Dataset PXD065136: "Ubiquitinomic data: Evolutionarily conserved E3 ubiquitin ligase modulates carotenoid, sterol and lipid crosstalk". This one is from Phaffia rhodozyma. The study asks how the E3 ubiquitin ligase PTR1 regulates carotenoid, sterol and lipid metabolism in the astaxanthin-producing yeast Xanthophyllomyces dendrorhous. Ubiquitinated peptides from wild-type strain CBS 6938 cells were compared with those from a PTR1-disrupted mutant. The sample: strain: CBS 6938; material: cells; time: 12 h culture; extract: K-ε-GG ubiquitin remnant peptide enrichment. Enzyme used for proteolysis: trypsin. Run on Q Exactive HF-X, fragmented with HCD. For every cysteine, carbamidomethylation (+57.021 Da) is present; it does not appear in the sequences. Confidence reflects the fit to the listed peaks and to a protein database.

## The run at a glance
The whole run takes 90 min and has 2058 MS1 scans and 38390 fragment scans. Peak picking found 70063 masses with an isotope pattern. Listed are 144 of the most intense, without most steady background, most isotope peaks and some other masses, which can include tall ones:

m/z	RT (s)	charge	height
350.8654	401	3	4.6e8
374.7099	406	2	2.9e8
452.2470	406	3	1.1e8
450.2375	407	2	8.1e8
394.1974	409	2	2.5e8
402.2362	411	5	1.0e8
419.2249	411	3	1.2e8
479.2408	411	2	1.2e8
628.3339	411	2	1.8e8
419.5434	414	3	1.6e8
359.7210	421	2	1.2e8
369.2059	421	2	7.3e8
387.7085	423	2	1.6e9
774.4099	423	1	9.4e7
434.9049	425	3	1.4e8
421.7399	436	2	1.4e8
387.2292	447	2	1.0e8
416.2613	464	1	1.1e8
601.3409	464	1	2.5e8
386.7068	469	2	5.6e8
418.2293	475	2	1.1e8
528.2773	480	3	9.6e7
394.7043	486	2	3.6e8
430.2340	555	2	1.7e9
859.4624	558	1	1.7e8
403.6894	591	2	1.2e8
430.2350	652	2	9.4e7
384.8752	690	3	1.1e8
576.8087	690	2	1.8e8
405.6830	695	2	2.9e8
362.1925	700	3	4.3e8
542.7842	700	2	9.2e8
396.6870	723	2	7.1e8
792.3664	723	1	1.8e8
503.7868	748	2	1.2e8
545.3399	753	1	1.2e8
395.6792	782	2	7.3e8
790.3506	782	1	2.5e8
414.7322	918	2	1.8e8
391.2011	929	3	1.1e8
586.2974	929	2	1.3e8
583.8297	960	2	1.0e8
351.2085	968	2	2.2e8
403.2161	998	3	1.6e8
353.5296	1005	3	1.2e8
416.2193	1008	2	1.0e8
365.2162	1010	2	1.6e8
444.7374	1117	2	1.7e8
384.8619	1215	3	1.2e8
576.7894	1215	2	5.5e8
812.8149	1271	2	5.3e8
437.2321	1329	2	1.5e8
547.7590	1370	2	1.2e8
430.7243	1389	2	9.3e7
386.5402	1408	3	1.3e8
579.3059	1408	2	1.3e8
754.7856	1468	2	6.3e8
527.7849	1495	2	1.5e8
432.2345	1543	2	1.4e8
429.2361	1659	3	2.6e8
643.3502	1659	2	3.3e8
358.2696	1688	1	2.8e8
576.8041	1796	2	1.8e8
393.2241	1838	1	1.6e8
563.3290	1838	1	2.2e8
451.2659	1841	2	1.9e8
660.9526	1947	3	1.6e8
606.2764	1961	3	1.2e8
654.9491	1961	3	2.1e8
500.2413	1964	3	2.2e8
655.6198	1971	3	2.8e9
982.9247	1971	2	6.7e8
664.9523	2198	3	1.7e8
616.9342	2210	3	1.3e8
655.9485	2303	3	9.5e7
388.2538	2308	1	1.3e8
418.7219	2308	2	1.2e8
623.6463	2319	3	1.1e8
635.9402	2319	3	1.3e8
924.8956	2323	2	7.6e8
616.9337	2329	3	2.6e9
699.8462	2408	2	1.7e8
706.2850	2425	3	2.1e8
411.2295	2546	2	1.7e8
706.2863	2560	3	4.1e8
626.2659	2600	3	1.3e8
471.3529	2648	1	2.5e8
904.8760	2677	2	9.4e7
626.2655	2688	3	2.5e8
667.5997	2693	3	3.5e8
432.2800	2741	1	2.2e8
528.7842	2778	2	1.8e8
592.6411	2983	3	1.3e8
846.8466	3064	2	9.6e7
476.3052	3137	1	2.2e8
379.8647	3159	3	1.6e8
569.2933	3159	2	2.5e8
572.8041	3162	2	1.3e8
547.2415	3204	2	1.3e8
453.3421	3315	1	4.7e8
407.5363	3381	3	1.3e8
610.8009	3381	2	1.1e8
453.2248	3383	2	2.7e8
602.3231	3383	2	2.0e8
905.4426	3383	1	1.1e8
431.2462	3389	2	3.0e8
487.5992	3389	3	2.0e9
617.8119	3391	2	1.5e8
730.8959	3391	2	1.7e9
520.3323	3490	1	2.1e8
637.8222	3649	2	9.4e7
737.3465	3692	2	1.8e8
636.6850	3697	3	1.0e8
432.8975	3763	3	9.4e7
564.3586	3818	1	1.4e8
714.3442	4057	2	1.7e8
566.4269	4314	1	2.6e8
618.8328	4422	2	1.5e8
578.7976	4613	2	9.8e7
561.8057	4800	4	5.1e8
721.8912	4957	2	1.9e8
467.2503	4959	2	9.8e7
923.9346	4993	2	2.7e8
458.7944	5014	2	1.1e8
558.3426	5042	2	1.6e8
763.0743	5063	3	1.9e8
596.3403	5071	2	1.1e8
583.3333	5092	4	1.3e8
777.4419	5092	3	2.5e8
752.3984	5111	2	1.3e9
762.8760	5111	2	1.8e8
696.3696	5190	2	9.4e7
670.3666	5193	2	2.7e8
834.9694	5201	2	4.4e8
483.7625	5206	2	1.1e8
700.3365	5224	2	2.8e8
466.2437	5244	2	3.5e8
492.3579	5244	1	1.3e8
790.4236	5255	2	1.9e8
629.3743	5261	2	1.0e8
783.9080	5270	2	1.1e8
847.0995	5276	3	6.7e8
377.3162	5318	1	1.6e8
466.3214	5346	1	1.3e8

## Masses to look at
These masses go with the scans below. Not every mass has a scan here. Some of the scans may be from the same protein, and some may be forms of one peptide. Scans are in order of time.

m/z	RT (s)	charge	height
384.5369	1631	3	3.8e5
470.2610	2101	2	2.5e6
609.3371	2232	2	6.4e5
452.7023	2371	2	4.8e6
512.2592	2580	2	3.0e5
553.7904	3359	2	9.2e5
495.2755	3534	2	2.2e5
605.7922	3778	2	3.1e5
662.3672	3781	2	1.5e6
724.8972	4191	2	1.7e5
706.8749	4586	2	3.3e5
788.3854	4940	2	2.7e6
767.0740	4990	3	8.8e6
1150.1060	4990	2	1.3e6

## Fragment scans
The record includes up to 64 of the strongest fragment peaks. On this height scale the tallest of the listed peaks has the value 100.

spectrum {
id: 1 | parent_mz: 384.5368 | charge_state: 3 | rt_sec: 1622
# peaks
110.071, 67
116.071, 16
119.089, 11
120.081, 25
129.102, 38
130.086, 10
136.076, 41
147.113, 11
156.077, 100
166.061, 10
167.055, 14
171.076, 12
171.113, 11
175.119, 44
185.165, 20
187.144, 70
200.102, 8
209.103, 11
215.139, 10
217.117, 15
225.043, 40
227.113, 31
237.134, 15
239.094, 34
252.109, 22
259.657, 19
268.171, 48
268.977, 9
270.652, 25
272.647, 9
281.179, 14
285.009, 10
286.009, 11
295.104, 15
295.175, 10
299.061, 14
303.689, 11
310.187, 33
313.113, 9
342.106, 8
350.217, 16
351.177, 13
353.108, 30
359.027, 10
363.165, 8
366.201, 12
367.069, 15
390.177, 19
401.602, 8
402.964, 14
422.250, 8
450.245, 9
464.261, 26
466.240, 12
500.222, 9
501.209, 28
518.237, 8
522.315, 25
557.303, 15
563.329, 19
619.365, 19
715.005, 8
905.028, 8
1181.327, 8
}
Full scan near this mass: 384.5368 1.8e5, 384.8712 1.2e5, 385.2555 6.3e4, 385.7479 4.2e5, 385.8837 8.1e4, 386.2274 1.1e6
Peak labels: 156.077 = y1 +H; 227.113 = y2 +A; 390.177 = y3 +Y; 518.237 = y4 +Q; 350.217 = b3 +LVH; 464.261 = b4 +N; 563.329 = b5 +V; 209.103 = y2-18; 500.222 = y4-18; 501.209 = y4-17; 185.165 = a2; 351.177 = internal VHN; 363.165 = internal AQY; 450.245 = internal VHNV; 110.071 = H immonium; 136.076 = Y immonium
Top candidate: LVHNVAQYAH
Confidence in the match: high, 99%
Lower-ranked matches: none
Protein: Phosphomevalonate kinase (A0A0F7SG81, Phaffia rhodozyma)

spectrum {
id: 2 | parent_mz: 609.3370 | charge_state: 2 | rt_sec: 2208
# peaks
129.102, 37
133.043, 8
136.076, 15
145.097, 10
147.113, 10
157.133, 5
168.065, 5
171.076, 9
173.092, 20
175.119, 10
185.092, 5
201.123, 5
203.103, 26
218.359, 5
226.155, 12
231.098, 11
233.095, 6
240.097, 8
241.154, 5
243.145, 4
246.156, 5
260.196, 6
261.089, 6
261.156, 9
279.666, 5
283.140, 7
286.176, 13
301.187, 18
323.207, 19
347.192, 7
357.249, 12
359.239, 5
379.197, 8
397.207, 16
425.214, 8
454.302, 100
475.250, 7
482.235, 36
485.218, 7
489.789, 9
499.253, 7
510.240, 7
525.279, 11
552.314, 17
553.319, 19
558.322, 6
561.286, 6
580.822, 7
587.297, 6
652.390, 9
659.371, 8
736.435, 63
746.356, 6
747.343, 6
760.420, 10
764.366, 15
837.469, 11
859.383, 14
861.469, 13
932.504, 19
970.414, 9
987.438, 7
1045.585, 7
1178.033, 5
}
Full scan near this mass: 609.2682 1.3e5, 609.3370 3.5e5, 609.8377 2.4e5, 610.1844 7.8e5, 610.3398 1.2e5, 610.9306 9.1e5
Peak labels: 147.113 = y1 +K; 301.187 = y3 +PG; 475.250 = y5 +SS; 659.371 = y7 +AI; 760.420 = y8 +T; 861.469 = y9 +T; 932.504 = y10 +A; 1045.585 = y11 +I; 173.092 = b2 +TA; 286.176 = b3 +I; 129.102 = y1-18; 145.097 = a2
Top candidate: TAIATTAISSPGK
Confidence in the match: fairly high, 90%
Lower-ranked matches: none
Protein: Phosphomevalonate kinase (A0A0F7SG81, Phaffia rhodozyma)

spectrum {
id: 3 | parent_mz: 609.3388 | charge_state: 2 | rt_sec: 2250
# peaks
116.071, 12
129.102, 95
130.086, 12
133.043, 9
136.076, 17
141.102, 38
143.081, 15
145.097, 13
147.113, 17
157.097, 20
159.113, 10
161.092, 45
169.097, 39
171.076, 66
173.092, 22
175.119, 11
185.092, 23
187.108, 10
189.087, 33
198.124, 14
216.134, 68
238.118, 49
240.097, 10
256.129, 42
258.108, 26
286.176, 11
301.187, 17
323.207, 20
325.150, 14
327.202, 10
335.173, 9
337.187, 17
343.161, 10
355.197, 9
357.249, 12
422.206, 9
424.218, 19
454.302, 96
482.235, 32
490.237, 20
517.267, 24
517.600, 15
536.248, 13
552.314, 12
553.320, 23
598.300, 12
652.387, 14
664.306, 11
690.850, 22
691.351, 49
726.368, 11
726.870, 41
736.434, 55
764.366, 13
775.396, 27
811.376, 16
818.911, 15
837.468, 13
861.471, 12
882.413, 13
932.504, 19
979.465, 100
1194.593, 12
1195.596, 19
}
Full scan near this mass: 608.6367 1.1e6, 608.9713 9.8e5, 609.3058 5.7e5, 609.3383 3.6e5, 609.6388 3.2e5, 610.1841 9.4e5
Same precursor as scan 2. Recurring here: scan 2's b2, b3, y1, y3, y9 and y10.
Peak labels: 147.113 = y1 +K; 301.187 = y3 +PG; 861.471 = y9; 932.504 = y10 +A; 173.092 = b2 +TA; 286.176 = b3 +I; 129.102 = y1-18; 130.086 = y1-17; 187.108 = y2-17; 145.097 = a2
Top candidate: TAIATTAISSPGK
Confidence in the match: fairly high, 90%
Lower-ranked matches: none
Protein: Phosphomevalonate kinase (A0A0F7SG81, Phaffia rhodozyma)
Further peaks fit a co-eluting peptide: TSSPASVSKPAFQNSGMK (3+, m/z 608.64): 189.087 = b2; 335.173 = y3; 422.206 = y4; 536.248 = y5; 664.306 = y6; 811.376 = y7; 882.413 = y8; 979.465 = y9; 1194.593 = y11

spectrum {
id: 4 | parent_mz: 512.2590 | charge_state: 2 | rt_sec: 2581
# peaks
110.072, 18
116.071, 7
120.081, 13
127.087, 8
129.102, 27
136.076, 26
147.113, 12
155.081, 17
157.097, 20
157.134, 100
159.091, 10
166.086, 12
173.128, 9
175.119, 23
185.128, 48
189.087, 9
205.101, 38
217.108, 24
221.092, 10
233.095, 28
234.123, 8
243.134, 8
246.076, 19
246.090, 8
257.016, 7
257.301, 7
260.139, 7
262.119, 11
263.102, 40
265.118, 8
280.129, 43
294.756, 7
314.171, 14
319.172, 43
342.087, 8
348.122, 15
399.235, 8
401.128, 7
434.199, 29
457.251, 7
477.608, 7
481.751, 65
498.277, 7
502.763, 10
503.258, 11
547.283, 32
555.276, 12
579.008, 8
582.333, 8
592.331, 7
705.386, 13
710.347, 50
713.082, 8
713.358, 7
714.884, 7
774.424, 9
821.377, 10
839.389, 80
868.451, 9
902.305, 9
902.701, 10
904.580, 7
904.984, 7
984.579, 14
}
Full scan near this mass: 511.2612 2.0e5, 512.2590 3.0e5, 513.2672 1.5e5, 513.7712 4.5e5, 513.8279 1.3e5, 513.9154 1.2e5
Peak labels: 175.119 = y1 +R; 319.172 = y3 +SG; 434.199 = y4 +D; 547.283 = y5 +L; 710.347 = y6 +Y; 839.389 = y7 +E; 185.128 = b2 +AI; 314.171 = b3 +E; 821.377 = y7-18; 157.134 = a2; 503.258 = prec-18(2+); 136.076 = Y immonium
Top candidate: AIEYLDSGR
Confidence in the match: high, 99%
Lower-ranked matches: none
Protein: -like protein (A0A0F7SV47, Phaffia rhodozyma)

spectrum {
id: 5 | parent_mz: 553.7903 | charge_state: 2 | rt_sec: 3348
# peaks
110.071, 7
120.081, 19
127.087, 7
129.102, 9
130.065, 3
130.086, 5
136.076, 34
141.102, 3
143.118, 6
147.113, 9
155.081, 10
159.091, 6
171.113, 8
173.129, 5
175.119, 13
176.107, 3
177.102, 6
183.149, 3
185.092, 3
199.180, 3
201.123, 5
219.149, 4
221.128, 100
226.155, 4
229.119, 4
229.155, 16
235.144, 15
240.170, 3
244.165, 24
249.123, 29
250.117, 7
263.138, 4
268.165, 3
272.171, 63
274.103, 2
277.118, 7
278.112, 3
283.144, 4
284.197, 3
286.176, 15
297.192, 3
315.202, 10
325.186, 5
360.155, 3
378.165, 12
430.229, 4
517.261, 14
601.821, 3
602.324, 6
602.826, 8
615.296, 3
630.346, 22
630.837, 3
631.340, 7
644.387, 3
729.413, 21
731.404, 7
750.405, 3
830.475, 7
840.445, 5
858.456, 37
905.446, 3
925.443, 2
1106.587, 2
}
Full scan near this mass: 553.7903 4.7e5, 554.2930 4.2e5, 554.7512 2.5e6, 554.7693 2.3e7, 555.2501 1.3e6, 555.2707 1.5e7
Peak labels: 147.113 = y1 +K; 244.165 = y2 +P; 315.202 = y3 +A; 430.229 = y4 +D; 517.261 = y5 +S; 630.346 = y6 +I; 729.413 = y7 +V; 858.456 = y8 +E; 249.123 = b2 +TF; 378.165 = b3 +E; 129.102 = y1-18; 130.086 = y1-17; 226.155 = y2-18; 297.192 = y3-18; 840.445 = y8-18; 360.155 = b3-18; 221.128 = a2; 173.129 = internal IS-28; 201.123 = internal IS; 229.119 = internal EV; 274.103 = internal SDA; 277.118 = internal FE; 120.081 = F immonium
Top candidate: TFEVISDAPK
Confidence in the match: high, 99%
Lower-ranked matches: none
Protein: -like protein (A0A0F7SV47, Phaffia rhodozyma)

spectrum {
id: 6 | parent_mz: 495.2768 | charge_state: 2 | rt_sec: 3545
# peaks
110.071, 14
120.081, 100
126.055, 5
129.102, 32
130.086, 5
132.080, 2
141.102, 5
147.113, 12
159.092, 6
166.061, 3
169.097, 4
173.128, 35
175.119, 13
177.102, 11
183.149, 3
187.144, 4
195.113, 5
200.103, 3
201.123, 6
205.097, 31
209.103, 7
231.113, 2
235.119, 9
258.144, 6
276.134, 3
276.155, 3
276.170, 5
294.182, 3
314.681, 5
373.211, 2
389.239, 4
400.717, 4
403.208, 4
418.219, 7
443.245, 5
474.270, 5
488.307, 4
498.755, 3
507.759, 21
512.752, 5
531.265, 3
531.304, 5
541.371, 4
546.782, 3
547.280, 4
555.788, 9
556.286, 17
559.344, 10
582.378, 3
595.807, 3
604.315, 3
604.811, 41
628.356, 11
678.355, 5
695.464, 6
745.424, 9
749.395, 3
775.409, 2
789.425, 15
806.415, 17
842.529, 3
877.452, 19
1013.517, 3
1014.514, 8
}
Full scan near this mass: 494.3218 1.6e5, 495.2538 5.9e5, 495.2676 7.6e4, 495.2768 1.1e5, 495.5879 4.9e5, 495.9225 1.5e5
Peak labels: nothing assigned
Top candidate: none found
Some peaks fit a peptide that may have been co-isolated: FGAPPHAGAGFGLER (3+, m/z 495.25): 175.119 = y1; 205.097 = b2; 276.134 = b3; 474.270 = y4; 678.355 = y6; 749.395 = y7; 806.415 = y8; 877.452 = y9; 1014.514 = y10

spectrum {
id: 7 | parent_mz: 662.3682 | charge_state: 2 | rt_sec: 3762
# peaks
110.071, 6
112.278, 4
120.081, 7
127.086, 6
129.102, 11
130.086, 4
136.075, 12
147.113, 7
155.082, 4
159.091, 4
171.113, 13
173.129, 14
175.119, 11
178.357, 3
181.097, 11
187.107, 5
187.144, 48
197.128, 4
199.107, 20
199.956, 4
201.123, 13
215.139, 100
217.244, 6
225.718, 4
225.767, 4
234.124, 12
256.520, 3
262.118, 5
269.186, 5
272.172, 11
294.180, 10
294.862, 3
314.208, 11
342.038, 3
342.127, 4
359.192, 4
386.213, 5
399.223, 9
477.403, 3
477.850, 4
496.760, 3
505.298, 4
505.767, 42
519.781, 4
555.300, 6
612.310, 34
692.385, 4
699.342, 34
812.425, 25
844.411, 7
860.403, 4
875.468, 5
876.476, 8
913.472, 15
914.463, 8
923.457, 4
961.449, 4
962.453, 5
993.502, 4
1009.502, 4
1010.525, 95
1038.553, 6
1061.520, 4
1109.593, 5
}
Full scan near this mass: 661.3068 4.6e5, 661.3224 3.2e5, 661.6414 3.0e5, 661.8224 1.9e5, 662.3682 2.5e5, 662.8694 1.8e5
Peak labels: 175.119 = y1 +R; 272.172 = y2 +P; 386.213 = y3 +N; 612.310 = y5 +PE; 699.342 = y6 +S; 812.425 = y7 +L; 913.472 = y8 +T; 1010.525 = y9 +P; 505.767 = y9(2+); 1109.593 = y10 +V; 555.300 = y10(2+); 215.139 = b2 +TL; 314.208 = b3 +V; 993.502 = y9-17; 496.760 = y9-18(2+); 197.128 = b2-18; 187.144 = a2; 171.113 = internal PT-28; 173.129 = internal LS-28; 181.097 = internal PT-18; 199.107 = internal PT; 201.123 = internal LS; 399.223 = internal PTLS
Top candidate: TLVPTLSPENPR
Confidence in the match: high, 99%
Lower-ranked matches: none
Protein: Phosphomevalonate kinase (A0A0F7SG81, Phaffia rhodozyma)

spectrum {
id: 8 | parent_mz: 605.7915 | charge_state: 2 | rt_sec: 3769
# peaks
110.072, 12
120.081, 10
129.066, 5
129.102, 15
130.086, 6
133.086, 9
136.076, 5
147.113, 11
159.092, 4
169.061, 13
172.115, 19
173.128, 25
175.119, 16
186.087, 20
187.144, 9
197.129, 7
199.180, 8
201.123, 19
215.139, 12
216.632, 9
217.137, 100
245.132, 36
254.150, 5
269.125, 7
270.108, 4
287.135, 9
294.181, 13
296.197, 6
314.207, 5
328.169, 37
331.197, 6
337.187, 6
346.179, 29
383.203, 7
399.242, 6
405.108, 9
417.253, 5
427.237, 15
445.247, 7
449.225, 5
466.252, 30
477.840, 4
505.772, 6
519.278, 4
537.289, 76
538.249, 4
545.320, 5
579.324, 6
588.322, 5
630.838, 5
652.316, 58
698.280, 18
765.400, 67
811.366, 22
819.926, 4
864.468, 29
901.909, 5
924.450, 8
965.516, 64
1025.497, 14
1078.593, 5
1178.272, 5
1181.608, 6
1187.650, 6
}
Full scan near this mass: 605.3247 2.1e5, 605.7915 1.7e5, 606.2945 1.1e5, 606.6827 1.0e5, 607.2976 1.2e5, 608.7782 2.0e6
Peak labels: 147.113 = y1 +K; 294.181 = y2 +F; 538.249 = y4 +ED; 698.280 = y5 +C; 811.366 = y6 +L; 924.450 = y7 +L; 1025.497 = y8 +T; 186.087 = b2 +GQ; 287.135 = b3 +T; 129.102 = y1-18; 130.086 = y1-17; 169.061 = b2-17; 269.125 = b3-18; 270.108 = b3-17; 120.081 = F immonium
Top candidate: GQTLLCEDFK
Confidence in the match: high, 99%
Lower-ranked matches: none
Protein: -like protein (A0A0F7SV47, Phaffia rhodozyma)

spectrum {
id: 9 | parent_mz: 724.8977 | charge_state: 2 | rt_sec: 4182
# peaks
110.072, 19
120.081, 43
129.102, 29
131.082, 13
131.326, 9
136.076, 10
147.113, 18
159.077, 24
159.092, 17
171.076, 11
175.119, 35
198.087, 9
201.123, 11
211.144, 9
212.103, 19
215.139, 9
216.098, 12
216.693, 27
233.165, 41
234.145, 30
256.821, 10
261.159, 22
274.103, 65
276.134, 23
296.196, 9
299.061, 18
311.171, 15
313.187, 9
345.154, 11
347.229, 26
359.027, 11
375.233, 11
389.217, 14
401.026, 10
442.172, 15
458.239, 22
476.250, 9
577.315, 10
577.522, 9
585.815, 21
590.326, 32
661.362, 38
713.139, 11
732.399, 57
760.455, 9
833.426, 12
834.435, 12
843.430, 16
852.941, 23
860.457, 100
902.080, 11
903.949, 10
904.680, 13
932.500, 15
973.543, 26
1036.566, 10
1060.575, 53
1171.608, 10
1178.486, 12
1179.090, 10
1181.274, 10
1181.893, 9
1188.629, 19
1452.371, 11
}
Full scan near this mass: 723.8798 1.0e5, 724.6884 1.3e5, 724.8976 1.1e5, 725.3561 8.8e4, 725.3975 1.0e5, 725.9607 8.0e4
Peak labels: 175.119 = y1 +R; 375.233 = y3 +SI; 590.326 = y5 +SQ; 661.362 = y6 +A; 732.399 = y7 +A; 860.457 = y8 +Q; 973.543 = y9 +I; 1060.575 = y10 +S; 1188.629 = y11 +Q; 261.159 = b2 +IF; 389.217 = b3 +Q; 476.250 = b4 +S; 843.430 = y8-17; 1171.608 = y11-17; 585.815 = y11-18(2+); 458.239 = b4-18; 233.165 = a2; 131.082 = internal AS-28; 159.077 = internal AS; 198.087 = internal QS-18; 201.123 = internal SI; 216.098 = internal QS; 276.134 = internal FQ; 313.187 = internal IQA; 120.081 = F immonium
Top candidate: IFQSIQAASQSIR
Confidence in the match: high, 99%
Lower-ranked matches: none
Protein: Phosphomevalonate kinase (A0A0F7SG81, Phaffia rhodozyma)

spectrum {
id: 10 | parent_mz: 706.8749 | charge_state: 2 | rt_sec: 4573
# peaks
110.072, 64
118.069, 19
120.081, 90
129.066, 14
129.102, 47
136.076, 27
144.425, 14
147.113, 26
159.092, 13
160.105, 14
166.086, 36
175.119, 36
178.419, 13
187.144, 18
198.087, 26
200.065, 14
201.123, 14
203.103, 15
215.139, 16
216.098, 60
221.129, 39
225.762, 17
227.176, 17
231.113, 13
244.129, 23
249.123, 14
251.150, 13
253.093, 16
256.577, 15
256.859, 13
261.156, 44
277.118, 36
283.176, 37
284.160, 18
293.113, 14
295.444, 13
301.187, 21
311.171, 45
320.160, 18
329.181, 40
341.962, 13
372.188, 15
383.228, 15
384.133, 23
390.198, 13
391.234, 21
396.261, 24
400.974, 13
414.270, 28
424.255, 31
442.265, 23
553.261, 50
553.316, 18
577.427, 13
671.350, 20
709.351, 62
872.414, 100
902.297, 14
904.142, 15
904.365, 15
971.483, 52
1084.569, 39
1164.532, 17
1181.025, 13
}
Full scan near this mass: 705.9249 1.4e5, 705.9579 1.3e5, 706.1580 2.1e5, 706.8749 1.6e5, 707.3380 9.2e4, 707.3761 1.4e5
Peak labels: 147.113 = y1 +K; 261.156 = y2 +N; 390.198 = y3 +E; 553.261 = y4 +Y; 709.351 = y6 +GV; 872.414 = y7 +Y; 971.483 = y8 +V; 1084.569 = y9 +L; 216.098 = b3 +GGT; 329.181 = b4 +L; 442.265 = b5 +L; 129.102 = y1-18; 244.129 = y2-17; 372.188 = y3-18; 198.087 = b3-18; 311.171 = b4-18; 424.255 = b5-18; 301.187 = a4; 414.270 = a5; 187.144 = internal TL-28; 215.139 = internal TL; 227.176 = internal LL; 293.113 = internal YE; 320.160 = internal VYG; 136.076 = Y immonium
Top candidate: GGTLLVYGVYENK
Confidence in the match: high, 99%
Lower-ranked matches: none
Protein: -like protein (A0A0F7SV47, Phaffia rhodozyma)

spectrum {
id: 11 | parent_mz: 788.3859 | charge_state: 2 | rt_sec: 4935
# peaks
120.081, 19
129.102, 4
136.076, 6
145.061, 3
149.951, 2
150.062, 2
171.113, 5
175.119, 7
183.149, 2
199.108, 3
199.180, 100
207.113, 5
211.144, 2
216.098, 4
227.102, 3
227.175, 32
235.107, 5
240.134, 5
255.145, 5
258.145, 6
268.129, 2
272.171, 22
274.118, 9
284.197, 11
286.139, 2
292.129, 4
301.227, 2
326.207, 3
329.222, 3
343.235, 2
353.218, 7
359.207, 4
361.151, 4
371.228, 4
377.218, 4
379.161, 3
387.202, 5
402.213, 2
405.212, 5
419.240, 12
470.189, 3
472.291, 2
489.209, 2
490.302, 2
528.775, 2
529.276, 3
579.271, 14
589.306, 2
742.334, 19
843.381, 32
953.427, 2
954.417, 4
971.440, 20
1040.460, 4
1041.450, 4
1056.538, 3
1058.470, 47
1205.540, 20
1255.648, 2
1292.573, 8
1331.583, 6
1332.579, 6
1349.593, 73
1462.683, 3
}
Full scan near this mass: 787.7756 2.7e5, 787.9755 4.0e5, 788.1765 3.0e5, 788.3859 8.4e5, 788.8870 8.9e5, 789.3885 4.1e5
Peak labels: 175.119 = y1 +R; 272.171 = y2 +P; 419.240 = y3 +F; 579.271 = y4 +C; 742.334 = y5 +Y; 843.381 = y6 +T; 971.440 = y7 +Q; 1058.470 = y8 +S; 1205.540 = y9 +F; 1292.573 = y10 +S; 1349.593 = y11 +G; 1462.683 = y12 +I; 227.175 = b2 +II; 284.197 = b3 +G; 371.228 = b4 +S; 255.145 = y2-17; 402.213 = y3-17; 953.427 = y7-18; 954.417 = y7-17; 1040.460 = y8-18; 1041.450 = y8-17; 1331.583 = y11-18; 353.218 = b4-18; 199.180 = a2; 343.235 = a4; 145.061 = internal GS; 171.113 = internal IG; 207.113 = internal SF-28; 216.098 = internal SQ; 235.107 = internal SF; 240.134 = internal IGS-18; 258.145 = internal IGS; 274.118 = internal GSF-18; 292.129 = internal GSF; 379.161 = internal GSFS; 405.212 = internal IGSF; 120.081 = F immonium; 136.076 = Y immonium; 1332.579 = y11-18+i
Top candidate: IIGSFSQTYCFPR
Confidence in the match: high, 99%
Lower-ranked matches: none
Protein: -like protein (A0A0F7SV47, Phaffia rhodozyma)

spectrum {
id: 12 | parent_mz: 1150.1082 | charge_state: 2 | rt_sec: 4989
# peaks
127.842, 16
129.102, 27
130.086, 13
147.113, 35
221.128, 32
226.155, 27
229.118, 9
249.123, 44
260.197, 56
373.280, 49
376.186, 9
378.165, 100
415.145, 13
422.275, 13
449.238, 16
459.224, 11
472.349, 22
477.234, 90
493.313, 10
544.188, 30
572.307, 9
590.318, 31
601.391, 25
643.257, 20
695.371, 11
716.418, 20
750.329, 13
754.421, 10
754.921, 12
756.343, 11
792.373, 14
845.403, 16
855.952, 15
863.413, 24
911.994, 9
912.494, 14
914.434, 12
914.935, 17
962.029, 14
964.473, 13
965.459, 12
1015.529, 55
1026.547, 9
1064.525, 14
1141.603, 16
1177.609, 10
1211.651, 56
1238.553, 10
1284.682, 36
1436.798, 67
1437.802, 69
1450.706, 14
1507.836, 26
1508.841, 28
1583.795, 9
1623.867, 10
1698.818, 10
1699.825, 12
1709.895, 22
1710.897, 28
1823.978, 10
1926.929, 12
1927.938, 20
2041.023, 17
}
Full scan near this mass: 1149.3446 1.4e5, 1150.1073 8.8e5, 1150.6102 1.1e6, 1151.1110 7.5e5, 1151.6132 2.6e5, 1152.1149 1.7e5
Against scan 5, this peptide measures about 1192.64 Da heavier. Recurring here: scan 5's b2, b3 and y1. Shifted by that mass: that scan's y2 to 1436.798 (y13 here), y3 to 1507.836 (y14 here), y5 to 1709.895 (y16 here).
Peak labels: 147.113 = y1 +K; 260.197 = y2 +L; 373.280 = y3 +L; 472.349 = y4 +V; 601.391 = y5 +E; 716.418 = y6 +D; 1015.529 = y9 +PSD; 1211.651 = y11 +PV; 1436.798 = y13 +PK; 1507.836 = y14 +A; 754.421 = y14(2+); 1709.895 = y16 +SD; 911.994 = y17(2+) +I; 249.123 = b2 +TF; 378.165 = b3 +E; 477.234 = b4 +V; 590.318 = b5 +I; 792.373 = b7 +SD; 863.413 = b8 +A; 1284.682 = b12; 1583.795 = b15 +PSD; 1698.818 = b16 +D; 914.434 = b17(2+) +E; 1926.929 = b18 +V; 129.102 = y1-18; 130.086 = y1-17; 459.224 = b4-18; 572.307 = b5-18; 845.403 = b8-18; 221.128 = a2; 449.238 = a4; 1141.603 = prec-17(2+); 226.155 = internal PK; 229.118 = internal EV; 376.186 = internal FEV; 415.145 = internal PSDD; 422.275 = internal PKPV; 544.188 = internal PSDDE; 643.257 = internal PSDDEV; 754.921 = y14(2+)+i; 912.494 = y17(2+)+i; 914.935 = b17(2+)+i; 1437.802 = y13+i; 1508.841 = y14+i; 1699.825 = b16+i; 1710.897 = y16+i; 1927.938 = b18+i
Top candidate: TFEVISDAPKPVPSDDEVLLK
Confidence in the match: high, 99%
Lower-ranked matches: none
Protein: -like protein (A0A0F7SV47, Phaffia rhodozyma)

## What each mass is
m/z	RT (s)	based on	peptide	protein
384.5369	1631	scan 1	LVHNVAQYAH	Phosphomevalonate kinase (A0A0F7SG81)
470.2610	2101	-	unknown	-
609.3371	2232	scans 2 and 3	TAIATTAISSPGK	Phosphomevalonate kinase (A0A0F7SG81)
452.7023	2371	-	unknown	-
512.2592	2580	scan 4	AIEYLDSGR	-like protein (A0A0F7SV47)
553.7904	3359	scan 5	TFEVISDAPK	-like protein (A0A0F7SV47)
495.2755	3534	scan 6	unknown	-
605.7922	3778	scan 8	GQTLLCEDFK	-like protein (A0A0F7SV47)
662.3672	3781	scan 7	TLVPTLSPENPR	Phosphomevalonate kinase (A0A0F7SG81)
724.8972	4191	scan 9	IFQSIQAASQSIR	Phosphomevalonate kinase (A0A0F7SG81)
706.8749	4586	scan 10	GGTLLVYGVYENK	-like protein (A0A0F7SV47)
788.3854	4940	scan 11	IIGSFSQTYCFPR	-like protein (A0A0F7SV47)
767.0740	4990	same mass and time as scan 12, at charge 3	TFEVISDAPKPVPSDDEVLLK	-like protein (A0A0F7SV47)
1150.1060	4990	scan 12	TFEVISDAPKPVPSDDEVLLK	-like protein (A0A0F7SV47)

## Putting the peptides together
- Scans 1, 2, 3, 7 and 9: 4 peptides of Phosphomevalonate kinase (A0A0F7SG81, Phaffia rhodozyma). These scans cover residues 2-14, 219-228, 271-282 and 382-394 of its 496 residues.
- Scans 4, 5, 8, 10, 11 and 12: 6 peptides of -like protein (A0A0F7SV47, Phaffia rhodozyma). These scans cover residues 15-35, 102-111, 259-271 and 288-309 of its 344 residues.